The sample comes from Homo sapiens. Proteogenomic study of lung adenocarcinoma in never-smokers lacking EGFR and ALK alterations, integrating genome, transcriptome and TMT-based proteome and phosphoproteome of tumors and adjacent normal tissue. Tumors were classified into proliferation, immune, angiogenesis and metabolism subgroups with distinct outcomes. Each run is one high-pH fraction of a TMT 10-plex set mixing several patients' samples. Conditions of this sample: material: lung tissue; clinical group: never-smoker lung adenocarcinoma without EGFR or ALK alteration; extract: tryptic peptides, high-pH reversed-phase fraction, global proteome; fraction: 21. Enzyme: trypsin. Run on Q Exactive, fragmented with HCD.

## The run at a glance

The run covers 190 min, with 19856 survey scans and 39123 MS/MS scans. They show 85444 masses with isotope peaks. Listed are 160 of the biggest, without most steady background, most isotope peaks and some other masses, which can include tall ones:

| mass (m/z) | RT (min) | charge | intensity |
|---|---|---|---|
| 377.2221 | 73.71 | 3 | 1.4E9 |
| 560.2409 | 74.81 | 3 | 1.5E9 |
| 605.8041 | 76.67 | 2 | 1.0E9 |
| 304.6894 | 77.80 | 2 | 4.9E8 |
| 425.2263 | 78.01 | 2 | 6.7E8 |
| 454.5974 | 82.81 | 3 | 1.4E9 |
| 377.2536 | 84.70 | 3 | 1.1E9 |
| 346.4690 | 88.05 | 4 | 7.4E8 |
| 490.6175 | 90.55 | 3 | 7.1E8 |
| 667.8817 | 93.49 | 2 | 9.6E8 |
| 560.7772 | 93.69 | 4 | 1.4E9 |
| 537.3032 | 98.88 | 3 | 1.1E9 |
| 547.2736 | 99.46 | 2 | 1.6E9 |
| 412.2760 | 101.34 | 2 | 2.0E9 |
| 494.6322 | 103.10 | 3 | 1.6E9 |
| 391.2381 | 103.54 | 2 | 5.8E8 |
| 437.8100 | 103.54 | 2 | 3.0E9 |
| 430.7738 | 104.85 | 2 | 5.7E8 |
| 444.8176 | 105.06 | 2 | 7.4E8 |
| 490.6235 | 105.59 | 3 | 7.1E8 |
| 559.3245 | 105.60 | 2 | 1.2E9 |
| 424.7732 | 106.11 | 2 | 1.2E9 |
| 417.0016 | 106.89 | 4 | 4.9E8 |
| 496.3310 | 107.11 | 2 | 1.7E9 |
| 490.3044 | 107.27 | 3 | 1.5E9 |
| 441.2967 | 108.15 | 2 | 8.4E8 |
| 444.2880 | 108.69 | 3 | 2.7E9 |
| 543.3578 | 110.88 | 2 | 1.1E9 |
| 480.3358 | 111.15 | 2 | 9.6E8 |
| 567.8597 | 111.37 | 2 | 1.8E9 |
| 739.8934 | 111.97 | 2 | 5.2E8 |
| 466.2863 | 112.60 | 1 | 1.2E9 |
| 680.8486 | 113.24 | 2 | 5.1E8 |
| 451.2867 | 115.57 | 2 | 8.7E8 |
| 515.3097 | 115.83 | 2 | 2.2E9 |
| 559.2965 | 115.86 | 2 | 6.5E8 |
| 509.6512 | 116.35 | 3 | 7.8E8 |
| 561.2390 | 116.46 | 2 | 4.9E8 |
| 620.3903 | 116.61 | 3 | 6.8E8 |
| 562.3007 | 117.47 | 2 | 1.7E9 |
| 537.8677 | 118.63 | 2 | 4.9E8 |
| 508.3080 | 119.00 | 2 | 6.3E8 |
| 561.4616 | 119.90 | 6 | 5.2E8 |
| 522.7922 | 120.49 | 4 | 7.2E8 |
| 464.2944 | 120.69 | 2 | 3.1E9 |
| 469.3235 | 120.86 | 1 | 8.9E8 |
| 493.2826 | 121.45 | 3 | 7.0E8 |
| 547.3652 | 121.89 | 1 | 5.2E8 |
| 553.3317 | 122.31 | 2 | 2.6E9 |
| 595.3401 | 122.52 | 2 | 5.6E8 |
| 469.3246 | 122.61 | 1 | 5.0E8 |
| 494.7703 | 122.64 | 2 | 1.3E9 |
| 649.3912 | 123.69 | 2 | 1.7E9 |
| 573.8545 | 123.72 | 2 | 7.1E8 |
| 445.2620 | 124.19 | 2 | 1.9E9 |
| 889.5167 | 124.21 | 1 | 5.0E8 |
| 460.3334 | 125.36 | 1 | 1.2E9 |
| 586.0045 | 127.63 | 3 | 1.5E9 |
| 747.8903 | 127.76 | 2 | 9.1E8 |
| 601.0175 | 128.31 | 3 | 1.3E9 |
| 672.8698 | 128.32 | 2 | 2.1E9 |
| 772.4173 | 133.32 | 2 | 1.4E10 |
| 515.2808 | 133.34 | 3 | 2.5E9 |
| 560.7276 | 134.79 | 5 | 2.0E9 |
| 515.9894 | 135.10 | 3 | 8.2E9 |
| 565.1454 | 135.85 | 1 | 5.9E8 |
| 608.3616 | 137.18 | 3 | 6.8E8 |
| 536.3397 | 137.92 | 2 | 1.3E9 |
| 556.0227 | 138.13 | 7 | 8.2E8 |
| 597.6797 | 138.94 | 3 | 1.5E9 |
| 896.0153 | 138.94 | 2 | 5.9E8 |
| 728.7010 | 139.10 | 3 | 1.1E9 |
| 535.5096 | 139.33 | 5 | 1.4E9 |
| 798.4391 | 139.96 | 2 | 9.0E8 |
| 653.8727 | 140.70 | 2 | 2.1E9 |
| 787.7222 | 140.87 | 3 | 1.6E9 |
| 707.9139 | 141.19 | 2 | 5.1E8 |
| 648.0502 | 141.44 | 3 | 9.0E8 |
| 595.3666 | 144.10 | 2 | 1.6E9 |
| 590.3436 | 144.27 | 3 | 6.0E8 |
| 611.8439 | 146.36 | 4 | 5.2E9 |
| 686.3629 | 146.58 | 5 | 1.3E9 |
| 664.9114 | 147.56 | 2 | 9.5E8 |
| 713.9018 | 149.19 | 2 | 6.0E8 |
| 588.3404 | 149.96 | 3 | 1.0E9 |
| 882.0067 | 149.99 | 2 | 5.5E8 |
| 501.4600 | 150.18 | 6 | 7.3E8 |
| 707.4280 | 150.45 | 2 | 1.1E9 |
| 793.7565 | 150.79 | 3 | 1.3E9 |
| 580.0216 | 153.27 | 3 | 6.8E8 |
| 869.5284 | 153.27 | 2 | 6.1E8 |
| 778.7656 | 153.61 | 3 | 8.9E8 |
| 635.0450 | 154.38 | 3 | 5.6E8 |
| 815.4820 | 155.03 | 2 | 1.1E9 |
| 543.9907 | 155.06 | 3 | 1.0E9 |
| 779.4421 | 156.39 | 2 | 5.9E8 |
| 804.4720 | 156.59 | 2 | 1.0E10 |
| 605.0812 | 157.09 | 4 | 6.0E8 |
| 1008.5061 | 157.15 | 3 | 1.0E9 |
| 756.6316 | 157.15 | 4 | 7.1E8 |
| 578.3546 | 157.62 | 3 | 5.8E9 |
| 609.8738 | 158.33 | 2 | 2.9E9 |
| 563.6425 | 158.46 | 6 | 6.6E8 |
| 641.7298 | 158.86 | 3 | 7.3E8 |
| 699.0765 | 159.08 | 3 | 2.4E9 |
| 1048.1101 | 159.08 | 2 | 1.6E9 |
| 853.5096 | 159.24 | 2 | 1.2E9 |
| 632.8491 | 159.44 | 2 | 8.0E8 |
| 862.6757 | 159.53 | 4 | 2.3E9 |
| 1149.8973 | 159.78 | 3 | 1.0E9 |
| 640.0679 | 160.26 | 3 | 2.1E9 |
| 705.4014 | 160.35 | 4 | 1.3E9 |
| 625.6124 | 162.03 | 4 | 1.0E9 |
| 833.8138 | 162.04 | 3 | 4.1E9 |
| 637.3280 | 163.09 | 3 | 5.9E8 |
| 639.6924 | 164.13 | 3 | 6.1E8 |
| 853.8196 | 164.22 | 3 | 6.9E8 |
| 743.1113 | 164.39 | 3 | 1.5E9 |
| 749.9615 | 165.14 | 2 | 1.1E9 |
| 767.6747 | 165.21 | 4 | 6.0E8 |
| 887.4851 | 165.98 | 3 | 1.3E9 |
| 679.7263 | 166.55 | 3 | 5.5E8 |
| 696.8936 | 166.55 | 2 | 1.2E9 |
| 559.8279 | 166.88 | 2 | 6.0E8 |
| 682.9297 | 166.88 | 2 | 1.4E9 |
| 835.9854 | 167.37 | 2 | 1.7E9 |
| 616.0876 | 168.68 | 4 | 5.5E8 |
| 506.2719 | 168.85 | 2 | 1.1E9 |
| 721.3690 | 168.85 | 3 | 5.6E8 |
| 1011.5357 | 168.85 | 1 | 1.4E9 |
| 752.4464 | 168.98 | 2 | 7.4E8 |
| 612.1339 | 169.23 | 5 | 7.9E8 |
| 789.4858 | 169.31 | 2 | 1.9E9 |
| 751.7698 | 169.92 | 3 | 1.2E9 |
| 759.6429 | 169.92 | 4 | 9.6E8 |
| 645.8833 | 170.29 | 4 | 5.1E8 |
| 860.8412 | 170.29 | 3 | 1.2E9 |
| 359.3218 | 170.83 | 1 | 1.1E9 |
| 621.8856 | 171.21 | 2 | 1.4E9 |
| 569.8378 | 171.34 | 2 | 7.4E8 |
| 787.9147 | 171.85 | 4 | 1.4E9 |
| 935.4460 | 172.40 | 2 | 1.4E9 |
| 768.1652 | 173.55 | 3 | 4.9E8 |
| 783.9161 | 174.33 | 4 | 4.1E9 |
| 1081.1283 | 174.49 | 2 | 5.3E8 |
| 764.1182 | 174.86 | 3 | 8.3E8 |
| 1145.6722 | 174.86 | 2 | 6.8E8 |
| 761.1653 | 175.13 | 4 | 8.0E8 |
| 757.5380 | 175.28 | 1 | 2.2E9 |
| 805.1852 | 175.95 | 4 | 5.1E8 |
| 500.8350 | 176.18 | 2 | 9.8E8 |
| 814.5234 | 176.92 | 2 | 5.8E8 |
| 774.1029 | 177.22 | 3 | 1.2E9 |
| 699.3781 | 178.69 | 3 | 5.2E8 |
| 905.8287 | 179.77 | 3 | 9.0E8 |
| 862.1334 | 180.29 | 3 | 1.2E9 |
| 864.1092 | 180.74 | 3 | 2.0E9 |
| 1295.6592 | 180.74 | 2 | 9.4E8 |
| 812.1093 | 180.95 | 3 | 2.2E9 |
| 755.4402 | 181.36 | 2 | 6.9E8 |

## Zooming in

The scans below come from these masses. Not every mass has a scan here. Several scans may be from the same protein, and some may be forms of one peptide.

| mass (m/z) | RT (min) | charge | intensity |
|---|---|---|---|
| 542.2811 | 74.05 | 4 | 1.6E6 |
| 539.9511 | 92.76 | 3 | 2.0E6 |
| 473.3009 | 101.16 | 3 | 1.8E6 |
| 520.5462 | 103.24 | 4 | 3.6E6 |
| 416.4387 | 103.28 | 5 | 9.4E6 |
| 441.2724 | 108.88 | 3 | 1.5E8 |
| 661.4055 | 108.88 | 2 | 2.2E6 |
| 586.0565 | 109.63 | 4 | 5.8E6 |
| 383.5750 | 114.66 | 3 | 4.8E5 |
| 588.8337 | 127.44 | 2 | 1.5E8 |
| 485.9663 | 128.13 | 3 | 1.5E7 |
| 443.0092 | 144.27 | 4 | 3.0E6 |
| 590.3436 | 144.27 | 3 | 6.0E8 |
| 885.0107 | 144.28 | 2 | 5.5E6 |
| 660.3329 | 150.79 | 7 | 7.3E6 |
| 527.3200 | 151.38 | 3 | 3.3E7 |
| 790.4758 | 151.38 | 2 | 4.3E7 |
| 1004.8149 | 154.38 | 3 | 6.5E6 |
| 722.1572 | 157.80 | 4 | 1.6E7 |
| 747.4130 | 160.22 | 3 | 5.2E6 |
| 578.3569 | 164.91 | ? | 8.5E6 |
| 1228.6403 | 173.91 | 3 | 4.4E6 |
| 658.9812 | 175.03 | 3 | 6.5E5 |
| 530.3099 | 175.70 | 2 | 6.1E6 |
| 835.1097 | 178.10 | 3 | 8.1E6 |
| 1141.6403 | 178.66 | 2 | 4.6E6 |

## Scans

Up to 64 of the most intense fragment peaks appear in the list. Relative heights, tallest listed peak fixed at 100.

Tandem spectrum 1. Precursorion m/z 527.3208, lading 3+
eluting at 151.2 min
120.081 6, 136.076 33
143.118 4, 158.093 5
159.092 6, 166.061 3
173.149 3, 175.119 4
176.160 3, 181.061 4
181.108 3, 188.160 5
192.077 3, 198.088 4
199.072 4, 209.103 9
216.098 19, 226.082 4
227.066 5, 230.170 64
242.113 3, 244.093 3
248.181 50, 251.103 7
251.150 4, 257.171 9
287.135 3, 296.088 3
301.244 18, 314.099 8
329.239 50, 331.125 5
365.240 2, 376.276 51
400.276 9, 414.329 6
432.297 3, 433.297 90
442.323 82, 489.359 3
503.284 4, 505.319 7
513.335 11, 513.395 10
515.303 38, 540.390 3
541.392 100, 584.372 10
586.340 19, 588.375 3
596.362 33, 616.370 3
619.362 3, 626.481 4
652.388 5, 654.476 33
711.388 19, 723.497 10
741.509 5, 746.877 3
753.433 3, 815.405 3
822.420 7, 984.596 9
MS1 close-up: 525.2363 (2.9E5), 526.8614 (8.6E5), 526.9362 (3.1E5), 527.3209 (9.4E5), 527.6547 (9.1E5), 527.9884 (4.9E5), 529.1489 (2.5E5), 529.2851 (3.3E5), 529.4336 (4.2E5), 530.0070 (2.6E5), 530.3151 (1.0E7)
Sequences that fit:
* [TMT6plex]-VLVLSQDYGK[TMT6plex]	99%
Protein: Spectrin beta chain, non-erythrocytic 1 (SPTBN1, Q01082)
Labelled peaks:
mz,ion
136.076,immonium Y
198.088,internal SQ-18
216.098,internal SQ
230.170,cleaved tag
244.093,internal QD
301.244,a1
329.239,b1
331.125,internal SQD
376.276,y1
414.329,a2
433.297,y2
442.323,b2
513.395,a3
541.392,b3
596.362,y3
626.481,a4
654.476,b4
711.388,y4
723.497,b5-18
741.509,b5
822.420,y5-17
984.596,b7

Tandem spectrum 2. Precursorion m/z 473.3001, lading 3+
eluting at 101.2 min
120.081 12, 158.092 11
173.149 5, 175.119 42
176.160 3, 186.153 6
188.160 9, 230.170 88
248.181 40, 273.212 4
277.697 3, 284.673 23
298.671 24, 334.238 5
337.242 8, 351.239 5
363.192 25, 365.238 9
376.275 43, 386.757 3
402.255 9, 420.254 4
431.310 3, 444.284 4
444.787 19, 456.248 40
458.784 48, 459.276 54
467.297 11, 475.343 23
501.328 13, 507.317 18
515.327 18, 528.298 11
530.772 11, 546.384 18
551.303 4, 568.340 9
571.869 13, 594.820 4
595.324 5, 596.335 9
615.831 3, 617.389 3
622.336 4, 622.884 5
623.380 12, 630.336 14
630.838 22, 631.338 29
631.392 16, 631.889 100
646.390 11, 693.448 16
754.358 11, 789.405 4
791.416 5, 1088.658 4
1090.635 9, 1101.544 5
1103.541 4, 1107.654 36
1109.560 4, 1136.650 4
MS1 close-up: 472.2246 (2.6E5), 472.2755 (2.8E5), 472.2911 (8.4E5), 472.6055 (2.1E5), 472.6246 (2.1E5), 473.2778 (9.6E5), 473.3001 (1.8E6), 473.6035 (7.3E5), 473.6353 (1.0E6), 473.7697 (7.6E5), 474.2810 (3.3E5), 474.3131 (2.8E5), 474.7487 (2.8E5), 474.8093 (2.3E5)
Sequences that fit:
* [TMT6plex]-K[TMT6plex]NAGSLLTR	98%
Protein: V-type proton ATPase subunit C 1 (ATP6V1C1, P21283)
Labelled peaks:
mz,ion
158.092,y1-17
175.119,y1
230.170,cleaved tag
351.239,b2^2+
386.757,b3^2+
458.784,b5^2+
467.297,parent-18^3+
515.327,b6^2+
571.869,b7^2+
646.390,y6
Looks chimeric with: [TMT6plex]-ATGHEFAVK[TMT6plex], charge 3, m/z 473.28; its peaks: y1 376.275, b2 402.255, b3 459.276, y2 475.343, y3 546.384, b4 596.335, y4 693.448

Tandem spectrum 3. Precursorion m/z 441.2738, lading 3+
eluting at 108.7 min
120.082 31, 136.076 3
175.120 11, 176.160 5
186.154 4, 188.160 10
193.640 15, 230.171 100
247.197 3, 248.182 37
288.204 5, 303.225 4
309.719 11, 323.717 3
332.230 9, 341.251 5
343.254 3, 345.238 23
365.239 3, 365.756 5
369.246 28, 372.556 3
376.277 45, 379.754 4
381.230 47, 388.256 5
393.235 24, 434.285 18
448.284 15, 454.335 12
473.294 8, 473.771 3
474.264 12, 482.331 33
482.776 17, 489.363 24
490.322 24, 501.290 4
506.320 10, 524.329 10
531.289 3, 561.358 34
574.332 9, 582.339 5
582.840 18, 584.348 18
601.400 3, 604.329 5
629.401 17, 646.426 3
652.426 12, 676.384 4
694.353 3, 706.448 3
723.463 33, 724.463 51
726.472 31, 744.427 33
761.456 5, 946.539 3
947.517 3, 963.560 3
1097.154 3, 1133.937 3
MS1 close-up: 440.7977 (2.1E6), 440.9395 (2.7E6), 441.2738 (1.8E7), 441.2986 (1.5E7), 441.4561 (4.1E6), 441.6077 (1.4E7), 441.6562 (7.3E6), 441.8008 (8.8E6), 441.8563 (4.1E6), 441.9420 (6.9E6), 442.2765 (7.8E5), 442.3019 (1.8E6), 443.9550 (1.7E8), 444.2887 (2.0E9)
Sequences that fit:
* [TMT6plex]-RLFDANK[TMT6plex]	90%
Protein: Spectrin beta chain, non-erythrocytic 1 (SPTBN1, Q01082) (or a close relative)
Labelled peaks:
mz,ion
120.082,immonium F
193.640,b1^2+
230.171,cleaved tag
323.717,b3^2+
376.277,y1
381.230,b4^2+
473.294,y2-17
473.771,b6^2+
482.331,b2-17
490.322,y2
561.358,y3
629.401,b3-17
646.426,b3
676.384,y4
744.427,b4-17
761.456,b4
946.539,b6

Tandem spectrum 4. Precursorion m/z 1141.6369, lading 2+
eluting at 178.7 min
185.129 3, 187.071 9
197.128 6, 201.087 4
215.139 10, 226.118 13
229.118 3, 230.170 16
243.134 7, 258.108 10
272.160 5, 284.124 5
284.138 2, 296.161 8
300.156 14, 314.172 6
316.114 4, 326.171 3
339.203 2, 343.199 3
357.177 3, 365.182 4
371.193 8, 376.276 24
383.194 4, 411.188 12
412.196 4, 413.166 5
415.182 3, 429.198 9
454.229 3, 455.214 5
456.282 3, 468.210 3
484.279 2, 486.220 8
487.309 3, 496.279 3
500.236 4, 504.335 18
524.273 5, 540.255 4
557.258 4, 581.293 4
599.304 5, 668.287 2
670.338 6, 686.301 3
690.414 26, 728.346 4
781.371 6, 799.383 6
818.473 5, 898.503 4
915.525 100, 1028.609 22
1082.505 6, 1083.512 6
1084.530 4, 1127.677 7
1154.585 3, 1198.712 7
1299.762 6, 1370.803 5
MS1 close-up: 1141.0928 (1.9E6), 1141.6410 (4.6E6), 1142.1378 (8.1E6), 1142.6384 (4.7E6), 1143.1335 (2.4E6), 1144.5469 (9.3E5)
Sequences that fit:
* EIADLGEALATAVIPQWQK[TMT6plex]	99%
Protein: Alanine--tRNA ligase, cytoplasmic (AARS1, P49588)
Labelled peaks:
mz,ion
185.129,internal IA
187.071,internal AD
201.087,internal EA
215.139,a2
226.118,internal PQ
229.118,internal DL
230.170,cleaved tag
243.134,b2
258.108,internal GEA
272.160,internal TAV
296.161,b3-18
300.156,internal IAD
314.172,b3
339.203,internal IPQ
343.199,internal ATAV
357.177,internal ADLG
371.193,internal LGEA
376.276,y1
411.188,b4-18
412.196,internal PQW
415.182,internal DLGE
429.198,b4
487.309,y2-17
504.335,y2
524.273,b5-18
540.255,internal PQWQ
581.293,b6-18
599.304,b6
690.414,y3
728.346,b7
781.371,b8-18
799.383,b8
818.473,y4
898.503,y5-17
915.525,y5
1028.609,y6
1127.677,y7
1198.712,y8
1299.762,y9
1370.803,y10

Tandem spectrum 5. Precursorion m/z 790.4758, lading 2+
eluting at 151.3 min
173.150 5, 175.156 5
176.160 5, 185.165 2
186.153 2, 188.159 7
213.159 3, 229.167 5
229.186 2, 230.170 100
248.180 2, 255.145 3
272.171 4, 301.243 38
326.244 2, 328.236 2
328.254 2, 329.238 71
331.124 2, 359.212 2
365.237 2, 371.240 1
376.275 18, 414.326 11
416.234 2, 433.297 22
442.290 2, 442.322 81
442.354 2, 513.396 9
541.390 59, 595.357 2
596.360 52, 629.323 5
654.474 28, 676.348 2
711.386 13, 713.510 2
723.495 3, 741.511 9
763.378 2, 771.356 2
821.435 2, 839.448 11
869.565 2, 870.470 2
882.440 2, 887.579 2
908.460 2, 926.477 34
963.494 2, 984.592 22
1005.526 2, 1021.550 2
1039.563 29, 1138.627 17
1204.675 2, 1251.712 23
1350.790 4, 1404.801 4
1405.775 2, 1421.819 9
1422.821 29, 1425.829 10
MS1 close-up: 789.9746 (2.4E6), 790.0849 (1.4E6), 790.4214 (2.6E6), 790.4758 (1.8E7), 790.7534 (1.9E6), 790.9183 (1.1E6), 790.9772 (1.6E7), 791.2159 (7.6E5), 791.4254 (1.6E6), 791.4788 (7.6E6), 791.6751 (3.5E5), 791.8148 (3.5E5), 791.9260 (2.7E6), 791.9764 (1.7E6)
Same neutral mass as scan 1, at another charge and at about the same time. Shared peaks include scan 1's b3, b4, b5, b7, y1, y2, y3 and y4.
Sequences that fit:
* [TMT6plex]-VLVLSQDYGK[TMT6plex]	99%
Protein: Spectrin beta chain, non-erythrocytic 1 (SPTBN1, Q01082)
Labelled peaks:
mz,ion
185.165,internal LV-28
213.159,internal LV
230.170,cleaved tag
301.243,a1
326.244,internal LVL
329.238,b1
331.124,internal SQD
376.275,y1
414.326,a2
433.297,y2
442.322,b2
513.396,a3
541.390,b3
596.360,y3
654.474,b4
711.386,y4
713.510,a5
723.495,b5-18
741.511,b5
821.435,y5-18
839.448,y5
869.565,b6
908.460,y6-18
926.477,y6
984.592,b7
1021.550,y7-18
1039.563,y7
1138.627,y8
1204.675,b9
1251.712,y9

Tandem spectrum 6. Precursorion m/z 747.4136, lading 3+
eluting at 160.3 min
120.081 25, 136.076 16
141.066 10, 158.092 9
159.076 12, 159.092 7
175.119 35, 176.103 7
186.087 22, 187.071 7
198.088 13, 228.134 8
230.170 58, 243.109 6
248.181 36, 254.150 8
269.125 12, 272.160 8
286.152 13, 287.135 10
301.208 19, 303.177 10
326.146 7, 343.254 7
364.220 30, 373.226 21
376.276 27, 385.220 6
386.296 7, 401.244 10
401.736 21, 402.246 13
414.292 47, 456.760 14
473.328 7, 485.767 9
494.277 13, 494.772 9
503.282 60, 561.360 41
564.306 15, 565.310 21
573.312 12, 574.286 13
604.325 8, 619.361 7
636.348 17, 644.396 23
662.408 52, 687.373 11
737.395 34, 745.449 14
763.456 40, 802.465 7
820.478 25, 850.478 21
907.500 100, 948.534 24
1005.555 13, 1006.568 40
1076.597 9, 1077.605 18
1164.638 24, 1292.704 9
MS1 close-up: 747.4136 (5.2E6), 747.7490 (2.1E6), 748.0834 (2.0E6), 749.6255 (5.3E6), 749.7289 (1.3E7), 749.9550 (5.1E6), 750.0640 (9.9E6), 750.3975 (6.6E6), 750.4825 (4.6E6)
Sequences that fit:
* [TMT6plex]-AIFTTGQGASAVGLTAYVQR	99%
Protein: DNA replication licensing factor MCM2 (MCM2, P49736)
Labelled peaks:
mz,ion
120.081,immonium F
136.076,immonium Y
141.066,internal TG-18
158.092,y1-17
159.076,internal TG
175.119,y1
186.087,internal GQ
228.134,internal VQ
230.170,cleaved tag
243.109,internal GQG
254.150,internal GLT-18
269.125,internal TGQ-18
272.160,internal GLT
286.152,y2-17
287.135,internal TGQ
301.208,b1
303.177,y2
385.220,y3-17
386.296,a2
402.246,y3
414.292,b2
561.360,b3
565.310,y4
636.348,y5
644.396,b4-18
662.408,b4
737.395,y6
745.449,b5-18
763.456,b5
802.465,b6-18
820.478,b6
850.478,y7
907.500,y8
948.534,b7
1005.555,b8
1006.568,y9
1076.597,b9
1077.605,y10
1164.638,y11
1292.704,y13

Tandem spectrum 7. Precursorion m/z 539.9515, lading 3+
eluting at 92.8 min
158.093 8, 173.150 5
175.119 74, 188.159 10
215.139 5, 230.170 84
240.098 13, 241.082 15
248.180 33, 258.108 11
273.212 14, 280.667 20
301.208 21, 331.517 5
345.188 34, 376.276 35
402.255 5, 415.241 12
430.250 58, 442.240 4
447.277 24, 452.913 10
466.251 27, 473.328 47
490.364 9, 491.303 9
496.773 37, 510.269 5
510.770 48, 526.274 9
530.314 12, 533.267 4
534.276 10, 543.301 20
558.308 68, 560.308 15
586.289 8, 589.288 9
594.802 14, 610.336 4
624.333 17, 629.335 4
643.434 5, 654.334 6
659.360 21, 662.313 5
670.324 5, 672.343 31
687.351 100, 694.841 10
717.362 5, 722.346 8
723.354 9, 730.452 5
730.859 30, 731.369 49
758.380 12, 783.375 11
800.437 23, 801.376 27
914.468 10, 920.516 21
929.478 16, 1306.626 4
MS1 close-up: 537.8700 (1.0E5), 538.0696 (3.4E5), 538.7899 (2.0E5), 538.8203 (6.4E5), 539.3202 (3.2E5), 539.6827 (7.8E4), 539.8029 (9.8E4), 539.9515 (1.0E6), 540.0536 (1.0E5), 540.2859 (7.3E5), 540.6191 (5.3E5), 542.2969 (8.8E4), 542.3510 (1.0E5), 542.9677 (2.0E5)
Sequences that fit:
* [TMT6plex]-AQ[Deamidated]QELEEQTRR	99%
Protein: Moesin (MSN, P26038)
Labelled peaks:
mz,ion
158.093,y1-17
175.119,y1
230.170,cleaved tag
258.108,internal Q[Deamidated]Q
273.212,a1
280.667,y4^2+
301.208,b1
345.188,y5^2+
402.255,a2
415.241,y3-17
430.250,b2
466.251,y7^2+
530.314,a3
534.276,parent-17^3+
543.301,y4-17
558.308,b3
586.289,y9-17^2+
594.802,y9^2+
659.360,a4
670.324,b4-17
672.343,y5-17
687.351,b4
800.437,b5
914.468,y7-17
929.478,b6

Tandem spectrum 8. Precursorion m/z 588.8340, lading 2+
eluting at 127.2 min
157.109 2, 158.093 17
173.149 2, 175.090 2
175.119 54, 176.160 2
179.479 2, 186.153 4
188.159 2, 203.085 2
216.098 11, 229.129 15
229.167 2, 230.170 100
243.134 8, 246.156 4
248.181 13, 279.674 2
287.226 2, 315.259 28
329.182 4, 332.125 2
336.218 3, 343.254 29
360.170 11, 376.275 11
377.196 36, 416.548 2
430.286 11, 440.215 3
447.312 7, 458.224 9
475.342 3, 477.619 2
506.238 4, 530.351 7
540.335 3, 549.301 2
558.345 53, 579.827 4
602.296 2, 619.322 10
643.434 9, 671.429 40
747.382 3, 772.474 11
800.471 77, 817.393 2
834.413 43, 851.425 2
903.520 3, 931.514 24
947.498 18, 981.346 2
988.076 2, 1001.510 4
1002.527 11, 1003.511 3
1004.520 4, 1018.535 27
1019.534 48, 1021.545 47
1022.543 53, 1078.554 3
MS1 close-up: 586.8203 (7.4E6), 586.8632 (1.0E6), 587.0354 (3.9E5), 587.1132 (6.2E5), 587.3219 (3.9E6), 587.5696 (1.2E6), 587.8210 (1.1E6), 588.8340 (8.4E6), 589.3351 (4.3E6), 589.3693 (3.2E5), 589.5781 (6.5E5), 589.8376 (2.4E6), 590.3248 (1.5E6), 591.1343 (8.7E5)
Sequences that fit:
* [TMT6plex]-ISQLEMAR	99%
Protein: Moesin (MSN, P26038)
Labelled peaks:
mz,ion
157.109,y1-18
158.093,y1-17
175.090,internal MA-28
175.119,y1
203.085,internal MA
216.098,internal SQ
229.129,y2-17
230.170,cleaved tag
243.134,internal LE
246.156,y2
315.259,a1
329.182,internal SQL
332.125,internal EMA
343.254,b1
360.170,y3-17
377.196,y3
430.286,b2
458.224,internal SQLE
506.238,y4
530.351,a3
540.335,b3-18
558.345,b3
579.827,parent-18^2+
602.296,y5-17
619.322,y5
643.434,a4
671.429,b4
747.382,y6
772.474,a5
800.471,b5
817.393,y7-17
834.413,y7
903.520,a6
931.514,b6

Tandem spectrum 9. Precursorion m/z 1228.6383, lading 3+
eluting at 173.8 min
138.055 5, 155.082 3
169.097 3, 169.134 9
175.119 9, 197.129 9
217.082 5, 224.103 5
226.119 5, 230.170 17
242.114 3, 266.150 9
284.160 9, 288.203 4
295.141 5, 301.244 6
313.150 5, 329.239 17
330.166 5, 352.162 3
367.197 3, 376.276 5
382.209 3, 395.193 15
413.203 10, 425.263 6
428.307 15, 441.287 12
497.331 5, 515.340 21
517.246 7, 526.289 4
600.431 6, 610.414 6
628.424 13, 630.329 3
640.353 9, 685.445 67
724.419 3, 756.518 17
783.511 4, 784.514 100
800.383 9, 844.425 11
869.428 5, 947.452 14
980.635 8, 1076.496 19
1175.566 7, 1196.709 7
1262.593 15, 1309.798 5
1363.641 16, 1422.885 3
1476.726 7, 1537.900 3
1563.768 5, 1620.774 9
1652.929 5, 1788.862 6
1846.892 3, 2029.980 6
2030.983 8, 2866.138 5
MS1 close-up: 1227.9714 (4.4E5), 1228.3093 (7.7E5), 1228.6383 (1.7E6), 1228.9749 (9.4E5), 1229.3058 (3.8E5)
Sequences that fit:
* [TMT6plex]-VVSIGVPVSELLDDPSGPAGSLTSVEFC[Carbamidomethyl]GGTHLR picked at isotope +2	99%
Protein: Alanine--tRNA ligase, cytoplasmic (AARS1, P49588)
Labelled peaks:
mz,ion
155.082,internal GP
169.097,internal PA
169.134,internal VP-28
175.119,y1
197.129,internal VP
217.082,internal SE
224.103,internal PSG-18
226.119,internal GPA
230.170,cleaved tag
242.114,internal PSG
266.150,internal PVS-18
284.160,internal PVS
288.203,y2
301.244,a1
313.150,internal SGPA
329.239,b1
330.166,internal SEL
413.203,internal PVSE
425.263,y3
428.307,b2
497.331,b3-18
515.340,b3
526.289,internal PVSEL
600.431,a4
610.414,b4-18
628.424,b4
640.353,y6
685.445,b5
756.518,a6
784.514,b6
800.383,y7
947.452,y8
980.635,b8
1076.496,y9
1175.566,y10
1196.709,b10
1262.593,y11
1309.798,b11
1363.641,y12
1422.885,b12
1476.726,y13
1537.900,b13
1563.768,y14
1620.774,y15
1652.929,b14
1788.862,y17
2029.980,y20
2030.983,y20 isotope

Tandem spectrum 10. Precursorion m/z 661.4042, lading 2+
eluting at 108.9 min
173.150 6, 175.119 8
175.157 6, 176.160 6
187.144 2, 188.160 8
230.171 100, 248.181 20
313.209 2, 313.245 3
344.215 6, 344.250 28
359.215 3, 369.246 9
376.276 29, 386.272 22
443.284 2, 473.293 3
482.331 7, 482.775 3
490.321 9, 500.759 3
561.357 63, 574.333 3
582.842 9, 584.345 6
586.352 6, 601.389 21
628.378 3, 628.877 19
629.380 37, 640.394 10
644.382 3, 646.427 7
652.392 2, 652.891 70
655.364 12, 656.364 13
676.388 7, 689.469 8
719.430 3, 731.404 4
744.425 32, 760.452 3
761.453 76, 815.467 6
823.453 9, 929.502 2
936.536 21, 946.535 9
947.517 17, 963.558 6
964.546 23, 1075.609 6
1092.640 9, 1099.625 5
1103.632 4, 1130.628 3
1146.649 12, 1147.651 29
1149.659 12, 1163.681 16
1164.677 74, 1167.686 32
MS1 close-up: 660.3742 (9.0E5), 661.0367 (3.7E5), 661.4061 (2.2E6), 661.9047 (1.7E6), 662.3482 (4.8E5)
Same neutral mass as scan 3, in a different charge state and at about the same time. The peaks in common include scan 3's b3, b4, b6, y1, y2, y3 and y4.
Sequences that fit:
* [TMT6plex]-RLFDANK[TMT6plex]	99%
Protein: Spectrin beta chain, non-erythrocytic 1 (SPTBN1, Q01082) (or a close relative)
Labelled peaks:
mz,ion
230.171,cleaved tag
376.276,y1
386.272,b1
473.293,y2-17
482.331,b2-17
490.321,y2
561.357,y3
646.427,b3
652.891,parent-17^2+
676.388,y4
744.425,b4-17
761.453,b4
815.467,b5-17
823.453,y5
929.502,b6-17
936.536,y6
946.535,b6

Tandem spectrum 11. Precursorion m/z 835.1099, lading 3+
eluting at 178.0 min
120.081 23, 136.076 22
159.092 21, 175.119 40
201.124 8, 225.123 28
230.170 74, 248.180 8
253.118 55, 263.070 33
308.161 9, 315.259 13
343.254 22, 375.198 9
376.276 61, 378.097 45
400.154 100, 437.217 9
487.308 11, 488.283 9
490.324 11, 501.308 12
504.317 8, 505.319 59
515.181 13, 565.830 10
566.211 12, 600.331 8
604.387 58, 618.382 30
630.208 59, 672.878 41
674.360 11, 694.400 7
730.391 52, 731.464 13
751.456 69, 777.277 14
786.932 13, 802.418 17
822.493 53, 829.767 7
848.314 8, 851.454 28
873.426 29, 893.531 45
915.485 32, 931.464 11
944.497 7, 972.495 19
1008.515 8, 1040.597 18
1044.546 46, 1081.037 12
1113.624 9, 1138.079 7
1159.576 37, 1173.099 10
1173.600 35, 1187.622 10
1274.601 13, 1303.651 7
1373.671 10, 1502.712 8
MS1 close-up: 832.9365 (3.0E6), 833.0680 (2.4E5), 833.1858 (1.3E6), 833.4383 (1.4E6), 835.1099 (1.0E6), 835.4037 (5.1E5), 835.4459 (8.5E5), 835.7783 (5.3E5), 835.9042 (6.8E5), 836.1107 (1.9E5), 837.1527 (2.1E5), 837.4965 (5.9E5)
Sequences that fit:
* [TMT6plex]-LFQLNREVDDLEQWIAER	99%
Protein: Spectrin beta chain, non-erythrocytic 1 (SPTBN1, Q01082)
Labelled peaks:
mz,ion
120.081,immonium F
159.092,immonium W
175.119,y1
230.170,cleaved tag
315.259,a1
343.254,b1
375.198,y3
488.283,y4
490.324,b2
501.308,b6^2+
565.830,b7^2+
618.382,b3
672.878,b9^2+
674.360,y5
730.391,b10^2+
731.464,b4
786.932,b11^2+
802.418,y6
851.454,b12^2+
915.485,b13^2+
931.464,y7
1008.515,b14^2+
1044.546,y8
1081.037,y17^2+
1113.624,b7-17
1159.576,y9
1274.601,y10
1373.671,y11
1502.712,y12

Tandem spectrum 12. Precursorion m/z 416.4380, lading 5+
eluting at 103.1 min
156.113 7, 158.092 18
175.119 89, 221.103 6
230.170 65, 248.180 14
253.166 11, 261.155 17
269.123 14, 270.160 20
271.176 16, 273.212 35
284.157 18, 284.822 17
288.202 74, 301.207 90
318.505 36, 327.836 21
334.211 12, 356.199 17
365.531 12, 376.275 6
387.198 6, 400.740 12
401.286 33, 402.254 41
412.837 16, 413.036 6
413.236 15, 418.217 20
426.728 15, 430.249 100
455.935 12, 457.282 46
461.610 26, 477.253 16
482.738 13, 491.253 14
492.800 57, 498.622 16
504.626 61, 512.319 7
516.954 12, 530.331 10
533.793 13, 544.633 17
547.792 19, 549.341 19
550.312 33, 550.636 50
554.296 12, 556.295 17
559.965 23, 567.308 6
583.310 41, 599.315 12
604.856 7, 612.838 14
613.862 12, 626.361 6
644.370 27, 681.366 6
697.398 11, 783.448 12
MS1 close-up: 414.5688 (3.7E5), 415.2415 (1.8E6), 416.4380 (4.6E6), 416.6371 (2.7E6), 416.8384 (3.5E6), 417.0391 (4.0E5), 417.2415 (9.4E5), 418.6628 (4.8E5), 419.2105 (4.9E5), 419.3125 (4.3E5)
Sequences that fit:
* [TMT6plex]-AEHERELALRNELIR	99%
Protein: Spectrin beta chain, non-erythrocytic 1 (SPTBN1, Q01082)
Labelled peaks:
mz,ion
158.092,y1-17
175.119,y1
230.170,cleaved tag
271.176,y2-17
273.212,a1
284.157,b3^2+
284.822,b5^3+
288.202,y2
301.207,b1
327.836,b6^3+
365.531,b7^3+
400.740,y6^2+
401.286,y3
402.254,a2
412.837,parent-18^5+
413.036,parent-17^5+
413.236,parent-17^5+ isotope
418.217,b5-17^2+
426.728,b5^2+
430.249,b2
457.282,y7^2+
461.610,y11^3+
482.738,b6-17^2+
491.253,b6^2+
492.800,y8^2+
504.626,y12^3+
512.319,y4-18
516.954,b11^3+
530.331,y4
547.792,b7^2+
549.341,y9^2+
550.312,y13^3+
559.965,b12^3+
567.308,b3
583.310,b8^2+
604.856,y10-18^2+
613.862,y10^2+
626.361,y5-18
644.370,y5
783.448,y6-17

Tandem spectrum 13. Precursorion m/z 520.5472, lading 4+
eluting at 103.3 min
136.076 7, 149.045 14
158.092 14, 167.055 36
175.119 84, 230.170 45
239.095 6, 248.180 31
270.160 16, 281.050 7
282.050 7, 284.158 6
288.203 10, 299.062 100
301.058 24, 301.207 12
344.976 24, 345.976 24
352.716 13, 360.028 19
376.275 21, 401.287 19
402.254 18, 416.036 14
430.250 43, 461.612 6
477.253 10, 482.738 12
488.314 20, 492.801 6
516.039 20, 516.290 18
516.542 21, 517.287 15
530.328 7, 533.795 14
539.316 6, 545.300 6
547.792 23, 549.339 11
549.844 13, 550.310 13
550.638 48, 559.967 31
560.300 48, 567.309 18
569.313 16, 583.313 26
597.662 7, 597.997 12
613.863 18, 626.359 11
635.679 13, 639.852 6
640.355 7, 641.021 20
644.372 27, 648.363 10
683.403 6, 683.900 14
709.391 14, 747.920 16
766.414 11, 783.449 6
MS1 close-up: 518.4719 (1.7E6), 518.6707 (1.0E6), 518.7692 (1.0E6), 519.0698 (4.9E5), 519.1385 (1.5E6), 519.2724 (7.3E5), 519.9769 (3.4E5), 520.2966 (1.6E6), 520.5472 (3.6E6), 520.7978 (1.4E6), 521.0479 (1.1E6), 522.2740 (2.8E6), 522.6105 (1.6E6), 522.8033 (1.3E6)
Sequences that fit:
* [TMT6plex]-AEHERELALRNELIR picked at isotope +1	99%
Protein: Spectrin beta chain, non-erythrocytic 1 (SPTBN1, Q01082)
Labelled peaks:
mz,ion
158.092,y1-17
175.119,y1
230.170,cleaved tag
284.158,b3^2+
288.203,y2
301.207,b1
401.287,y3
402.254,a2
430.250,b2
461.612,y11^3+
482.738,b6-17^2+
492.801,y8^2+
516.039,parent-17^4+
516.290,parent-17^4+ isotope
516.542,parent-17^4+ 2nd isotope
530.328,y4
539.316,a3
547.792,b7^2+
549.339,y9^2+
549.844,y9^2+ isotope
550.310,y13^3+
559.967,b12^3+
560.300,b12^3+ isotope
567.309,b3
583.313,b8^2+
597.662,b13^3+
597.997,b13^3+ isotope
613.863,y10^2+
626.359,y5-18
639.852,b9^2+
640.355,b9^2+ isotope
644.372,y5
683.403,y11-17^2+
683.900,y11-17^2+ isotope
709.391,b10-17^2+
747.920,y12-17^2+
766.414,b11-17^2+
783.449,y6-17

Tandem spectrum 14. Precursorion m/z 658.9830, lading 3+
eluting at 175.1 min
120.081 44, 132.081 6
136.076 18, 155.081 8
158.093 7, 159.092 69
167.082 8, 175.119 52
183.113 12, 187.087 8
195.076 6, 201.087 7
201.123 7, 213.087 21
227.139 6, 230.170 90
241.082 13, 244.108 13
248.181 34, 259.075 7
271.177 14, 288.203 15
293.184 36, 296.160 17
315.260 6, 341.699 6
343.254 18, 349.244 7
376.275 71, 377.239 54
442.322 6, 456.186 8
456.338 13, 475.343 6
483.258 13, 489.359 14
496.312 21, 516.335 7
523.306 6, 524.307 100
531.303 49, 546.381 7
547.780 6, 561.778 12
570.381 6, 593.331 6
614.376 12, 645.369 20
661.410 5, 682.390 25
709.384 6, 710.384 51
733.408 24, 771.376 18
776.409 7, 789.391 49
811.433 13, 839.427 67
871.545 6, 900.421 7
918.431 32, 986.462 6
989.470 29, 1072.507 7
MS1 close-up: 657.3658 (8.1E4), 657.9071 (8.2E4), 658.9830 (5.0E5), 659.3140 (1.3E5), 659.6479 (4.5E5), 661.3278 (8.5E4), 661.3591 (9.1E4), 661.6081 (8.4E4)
Sequences that fit:
* [TMT6plex]-FFWEM[Oxidation]AEEEGWIR	99%
Protein: Spectrin beta chain, non-erythrocytic 1 (SPTBN1, Q01082)
Labelled peaks:
mz,ion
120.081,immonium F
158.093,y1-17
159.092,immonium W
175.119,y1
201.087,internal AE
230.170,cleaved tag
244.108,internal GW
271.177,y2-17
288.203,y2
349.244,a1
377.239,b1
496.312,a2
524.307,b2
531.303,y4
682.390,a3
710.384,b3
771.376,y6-18
789.391,y6
811.433,a4
839.427,b4
900.421,y7-18
918.431,y7
986.462,b5
989.470,y8
1072.507,y9-64

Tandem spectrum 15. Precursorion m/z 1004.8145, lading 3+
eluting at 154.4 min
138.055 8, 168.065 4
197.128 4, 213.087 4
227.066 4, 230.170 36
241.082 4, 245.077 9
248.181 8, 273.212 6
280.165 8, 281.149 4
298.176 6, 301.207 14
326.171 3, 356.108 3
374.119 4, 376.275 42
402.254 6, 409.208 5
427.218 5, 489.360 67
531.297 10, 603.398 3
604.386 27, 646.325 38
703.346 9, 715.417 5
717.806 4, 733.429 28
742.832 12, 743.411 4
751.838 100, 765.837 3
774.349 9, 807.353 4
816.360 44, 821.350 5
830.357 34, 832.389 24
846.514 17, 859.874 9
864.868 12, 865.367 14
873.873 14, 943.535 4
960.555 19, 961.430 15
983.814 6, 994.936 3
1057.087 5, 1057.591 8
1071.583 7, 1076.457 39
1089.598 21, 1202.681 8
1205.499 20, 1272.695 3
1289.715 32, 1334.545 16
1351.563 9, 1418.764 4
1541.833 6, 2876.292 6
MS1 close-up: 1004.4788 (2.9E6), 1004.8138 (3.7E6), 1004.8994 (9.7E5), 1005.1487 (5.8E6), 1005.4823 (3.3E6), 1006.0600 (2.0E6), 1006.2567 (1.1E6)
Sequences that fit:
* [TMT6plex]-ATEDGEEDEEM[Oxidation]IESIENLEDLK[TMT6plex]	90%
Protein: DNA replication licensing factor MCM2 (MCM2, P49736)
Labelled peaks:
mz,ion
227.066,internal ED-18
230.170,cleaved tag
245.077,internal ED
273.212,a1
301.207,b1
356.108,internal EED-18
374.119,internal EED
376.275,y1
402.254,b2
489.360,y2
531.297,b3
604.386,y3
646.325,b4
703.346,b5
715.417,y4-18
733.429,y4
832.389,b6
846.514,y5
943.535,y6-17
960.555,y6
961.430,b7
1071.583,y7-18
1076.457,b8
1089.598,y7
1202.681,y8
1205.499,b9
1272.695,y9-17
1289.715,y9
1334.545,b10
1418.764,y10

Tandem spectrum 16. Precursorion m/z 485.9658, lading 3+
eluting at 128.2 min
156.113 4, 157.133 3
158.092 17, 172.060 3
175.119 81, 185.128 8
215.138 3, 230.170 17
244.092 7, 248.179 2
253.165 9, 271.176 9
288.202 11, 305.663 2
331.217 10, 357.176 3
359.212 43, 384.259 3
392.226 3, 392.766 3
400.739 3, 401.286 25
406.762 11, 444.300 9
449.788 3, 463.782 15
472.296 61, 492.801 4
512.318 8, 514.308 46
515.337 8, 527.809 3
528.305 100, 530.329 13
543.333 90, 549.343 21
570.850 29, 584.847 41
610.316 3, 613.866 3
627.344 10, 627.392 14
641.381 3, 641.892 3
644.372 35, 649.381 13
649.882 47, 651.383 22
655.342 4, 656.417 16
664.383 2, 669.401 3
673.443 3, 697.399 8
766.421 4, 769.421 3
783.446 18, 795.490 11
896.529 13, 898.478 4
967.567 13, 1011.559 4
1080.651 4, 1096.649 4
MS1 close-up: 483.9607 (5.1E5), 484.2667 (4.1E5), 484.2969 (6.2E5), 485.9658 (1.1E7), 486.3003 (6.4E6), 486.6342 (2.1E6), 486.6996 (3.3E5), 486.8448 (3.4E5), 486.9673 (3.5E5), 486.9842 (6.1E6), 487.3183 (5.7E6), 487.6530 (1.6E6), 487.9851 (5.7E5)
Relative to scan 12, the neutral mass is about 622.28 Da lighter. The peaks in common include scan 12's y1, y2, y3, y4, y5, y6^2+, y8^2+ and y9^2+.
Sequences that fit:
* [TMT6plex]-ELALRNELIR	99%
Protein: Spectrin beta chain, non-erythrocytic 1 (SPTBN1, Q01082) (or a close relative)
Labelled peaks:
mz,ion
157.133,internal LA-28
158.092,y1-17
175.119,y1
185.128,internal LA
230.170,cleaved tag
244.092,internal NE
271.176,y2-17
288.202,y2
331.217,a1
357.176,internal NEL
359.212,b1
384.259,y3-17
392.226,y6-17^2+
400.739,y6^2+
401.286,y3
406.762,b5^2+
444.300,a2
463.782,b6^2+
472.296,b2
492.801,y8^2+
512.318,y4-18
515.337,a3
528.305,b7^2+
530.329,y4
543.333,b3
549.343,y9^2+
584.847,b8^2+
627.344,y5-17
644.372,y5
656.417,b4
783.446,y6-17
795.490,b5-17
896.529,y7-17
967.567,y8-17
1080.651,y9-17

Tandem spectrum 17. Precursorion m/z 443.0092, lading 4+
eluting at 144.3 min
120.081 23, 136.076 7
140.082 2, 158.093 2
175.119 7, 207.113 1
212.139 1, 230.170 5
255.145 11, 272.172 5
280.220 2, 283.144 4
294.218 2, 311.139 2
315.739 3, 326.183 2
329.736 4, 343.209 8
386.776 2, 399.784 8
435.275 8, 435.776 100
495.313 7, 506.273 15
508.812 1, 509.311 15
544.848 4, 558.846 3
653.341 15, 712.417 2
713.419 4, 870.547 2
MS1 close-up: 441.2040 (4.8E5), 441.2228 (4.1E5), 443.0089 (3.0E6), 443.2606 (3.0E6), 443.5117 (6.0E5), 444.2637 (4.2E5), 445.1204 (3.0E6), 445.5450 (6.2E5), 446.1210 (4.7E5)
Sequences that fit:
* [TMT6plex]-K[TMT6plex]APDFVFYAPR	99%
Protein: Moesin (MSN, P26038) (or a close relative)
Labelled peaks:
mz,ion
120.081,immonium F
136.076,immonium Y
158.093,y1-17
175.119,y1
230.170,cleaved tag
255.145,y2-17
272.172,y2
283.144,internal FY-28
294.218,b1^2+
311.139,internal FY
326.183,y3-17
329.736,b2^2+
343.209,y3
435.776,b4^2+
506.273,y4
509.311,b5^2+
558.846,b6^2+
653.341,y5
870.547,b4

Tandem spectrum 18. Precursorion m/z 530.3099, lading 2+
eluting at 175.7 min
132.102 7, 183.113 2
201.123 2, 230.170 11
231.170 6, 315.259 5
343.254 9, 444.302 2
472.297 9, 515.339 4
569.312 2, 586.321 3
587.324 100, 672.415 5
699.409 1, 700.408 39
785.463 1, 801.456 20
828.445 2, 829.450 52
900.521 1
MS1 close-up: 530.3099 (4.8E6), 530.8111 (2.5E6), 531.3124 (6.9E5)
Sequences that fit:
* [TMT6plex]-LEDLEVI	90%
* [TMT6plex]-LEDLEVL	10%
Protein: Spectrin beta chain, non-erythrocytic 1 (SPTBN1, Q01082) (or a close relative)
Labelled peaks under the best match:
mz,ion
132.102,y1
230.170,cleaved tag
231.170,y2
315.259,a1
343.254,b1
444.302,a2
472.297,b2
569.312,b3-18
587.324,b3
672.415,a4
700.408,b4
801.456,a5
829.450,b5

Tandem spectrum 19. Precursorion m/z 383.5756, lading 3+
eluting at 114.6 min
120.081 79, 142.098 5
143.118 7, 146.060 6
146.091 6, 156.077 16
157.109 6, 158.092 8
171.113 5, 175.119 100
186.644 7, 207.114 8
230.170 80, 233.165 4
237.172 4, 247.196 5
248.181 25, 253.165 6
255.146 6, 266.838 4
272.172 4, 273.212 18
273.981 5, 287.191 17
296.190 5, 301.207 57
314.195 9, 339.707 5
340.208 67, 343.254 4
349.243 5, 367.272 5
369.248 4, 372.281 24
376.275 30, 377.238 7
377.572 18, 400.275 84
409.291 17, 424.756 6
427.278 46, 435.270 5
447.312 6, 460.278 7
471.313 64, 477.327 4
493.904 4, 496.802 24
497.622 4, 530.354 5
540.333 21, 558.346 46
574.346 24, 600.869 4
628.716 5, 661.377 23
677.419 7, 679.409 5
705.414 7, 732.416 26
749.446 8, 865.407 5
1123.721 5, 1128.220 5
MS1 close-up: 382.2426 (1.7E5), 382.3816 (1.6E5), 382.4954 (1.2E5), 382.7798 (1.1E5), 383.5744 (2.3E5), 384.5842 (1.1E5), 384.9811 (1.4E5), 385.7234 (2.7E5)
Sequences that fit:
* [TMT6plex]-AVASFLRR	99%
Protein: Carboxypeptidase B2 (CPB2, Q96IY4)
Labelled peaks:
mz,ion
120.081,immonium F
143.118,internal VA-28
157.109,y1-18
158.092,y1-17
171.113,internal VA
175.119,y1
230.170,cleaved tag
273.212,a1
296.190,y4^2+
301.207,b1
314.195,y2-17
339.707,y5^2+
372.281,a2
377.572,parent-18^3+
400.275,b2
424.756,y7^2+
427.278,y3-17
471.313,b3
530.354,a4
540.333,b4-18
558.346,b4
574.346,y4-17
661.377,y5-17
677.419,a5
705.414,b5
732.416,y6-17
749.446,y6

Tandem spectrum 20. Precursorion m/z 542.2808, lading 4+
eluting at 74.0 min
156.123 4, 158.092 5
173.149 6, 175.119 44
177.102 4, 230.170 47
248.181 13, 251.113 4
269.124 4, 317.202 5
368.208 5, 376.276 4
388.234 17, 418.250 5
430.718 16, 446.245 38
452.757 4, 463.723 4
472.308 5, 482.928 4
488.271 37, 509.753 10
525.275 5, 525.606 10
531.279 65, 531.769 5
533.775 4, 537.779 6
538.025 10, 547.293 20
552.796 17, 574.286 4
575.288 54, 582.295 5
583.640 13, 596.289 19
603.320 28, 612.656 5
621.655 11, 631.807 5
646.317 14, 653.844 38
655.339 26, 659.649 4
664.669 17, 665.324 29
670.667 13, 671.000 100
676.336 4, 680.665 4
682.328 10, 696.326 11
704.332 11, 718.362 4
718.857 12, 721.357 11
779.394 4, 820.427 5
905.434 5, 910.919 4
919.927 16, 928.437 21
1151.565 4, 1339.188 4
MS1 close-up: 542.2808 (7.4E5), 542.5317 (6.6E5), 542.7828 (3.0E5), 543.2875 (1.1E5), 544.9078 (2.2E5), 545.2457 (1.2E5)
Sequences that fit:
* [TMT6plex]-SEEERTTEAEK[TMT6plex]NER	99%
Protein: Moesin (MSN, P26038)
Labelled peaks:
mz,ion
158.092,y1-17
175.119,y1
230.170,cleaved tag
317.202,b1
388.234,y4^2+
418.250,a2
430.718,b5^2+
446.245,b2
452.757,y5^2+
472.308,internal K[TMT6plex]N
488.271,y6^2+
531.279,y11^3+
531.769,b7^2+
537.779,parent-18^4+
538.025,parent-17^4+
547.293,a3
552.796,y7^2+
575.288,b3
583.640,b11^3+
596.289,b8^2+
603.320,y8^2+
621.655,b12^3+
631.807,b9^2+
653.844,y9^2+
664.669,b13^3+
676.336,a4
696.326,b10^2+
704.332,b4

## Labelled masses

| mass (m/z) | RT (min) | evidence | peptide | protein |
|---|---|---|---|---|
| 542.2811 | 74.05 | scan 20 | [TMT6plex]-SEEERTTEAEK[TMT6plex]NER | MSN |
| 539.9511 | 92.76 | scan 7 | [TMT6plex]-AQ[Deamidated]QELEEQTRR | MSN |
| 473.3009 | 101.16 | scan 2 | [TMT6plex]-K[TMT6plex]NAGSLLTR | ATP6V1C1 |
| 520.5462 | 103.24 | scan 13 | [TMT6plex]-AEHERELALRNELIR picked at isotope +1 | SPTBN1 |
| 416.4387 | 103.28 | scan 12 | [TMT6plex]-AEHERELALRNELIR | SPTBN1 |
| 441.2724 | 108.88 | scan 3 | [TMT6plex]-RLFDANK[TMT6plex] | SPTBN1 (or a close relative) |
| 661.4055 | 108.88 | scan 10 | [TMT6plex]-RLFDANK[TMT6plex] | SPTBN1 (or a close relative) |
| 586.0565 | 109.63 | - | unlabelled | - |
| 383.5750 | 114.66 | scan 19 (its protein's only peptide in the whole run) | [TMT6plex]-AVASFLRR | CPB2 (rests on one peptide) |
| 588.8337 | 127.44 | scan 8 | [TMT6plex]-ISQLEMAR | MSN |
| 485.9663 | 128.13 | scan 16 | [TMT6plex]-ELALRNELIR | SPTBN1 (or a close relative) |
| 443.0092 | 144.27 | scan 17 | [TMT6plex]-K[TMT6plex]APDFVFYAPR | MSN (or a close relative) |
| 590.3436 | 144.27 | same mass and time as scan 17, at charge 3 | [TMT6plex]-K[TMT6plex]APDFVFYAPR | MSN (or a close relative) |
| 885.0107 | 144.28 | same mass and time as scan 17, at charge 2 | [TMT6plex]-K[TMT6plex]APDFVFYAPR | MSN (or a close relative) |
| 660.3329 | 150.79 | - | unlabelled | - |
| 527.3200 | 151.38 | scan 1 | [TMT6plex]-VLVLSQDYGK[TMT6plex] | SPTBN1 |
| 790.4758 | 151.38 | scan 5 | [TMT6plex]-VLVLSQDYGK[TMT6plex] | SPTBN1 |
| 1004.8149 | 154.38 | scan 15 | [TMT6plex]-ATEDGEEDEEM[Oxidation]IESIENLEDLK[TMT6plex] | MCM2 |
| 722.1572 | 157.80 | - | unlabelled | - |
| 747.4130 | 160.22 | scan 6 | [TMT6plex]-AIFTTGQGASAVGLTAYVQR | MCM2 |
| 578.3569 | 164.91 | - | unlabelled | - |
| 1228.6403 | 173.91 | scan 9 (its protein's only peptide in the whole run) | [TMT6plex]-VVSIGVPVSELLDDPSGPAGSLTSVEFC[Carbamidomethyl]GGTHLR picked at isotope +2 | AARS1 (rests on one peptide) |
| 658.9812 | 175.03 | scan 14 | [TMT6plex]-FFWEM[Oxidation]AEEEGWIR | SPTBN1 |
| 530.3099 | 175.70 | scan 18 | [TMT6plex]-LEDLEVI | SPTBN1 (or a close relative) |
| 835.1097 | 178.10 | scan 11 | [TMT6plex]-LFQLNREVDDLEQWIAER | SPTBN1 |
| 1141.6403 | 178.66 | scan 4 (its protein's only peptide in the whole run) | EIADLGEALATAVIPQWQK[TMT6plex] | AARS1 (rests on one peptide) |

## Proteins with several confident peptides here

- Scans 1, 3, 5, 10, 11, 12, 13, 14, 16 and 18: 7 peptides of Spectrin beta chain, non-erythrocytic 1 (SPTBN1, Q01082). These scans cover residues 402-416, 549-558, 643-655, 881-887, 1375-1381 and 1700-1717 of its 2364 residues. 3 of the peptides could also come from a close relative.
- Scans 4 and 9: 2 peptides of Alanine--tRNA ligase, cytoplasmic (AARS1, P49588). These scans cover residues 696-729 and 794-812 of its 968 residues.
- Scans 6 and 15: 2 peptides of DNA replication licensing factor MCM2 (MCM2, P49736). These scans cover residues 157-178 and 543-562 of its 904 residues.
- Scans 7, 8, 17 and 20: 4 peptides of Moesin (MSN, P26038). These scans cover residues 263-273, 361-371, 428-435 and 504-517 of its 577 residues. 1 of the peptides could also come from a close relative.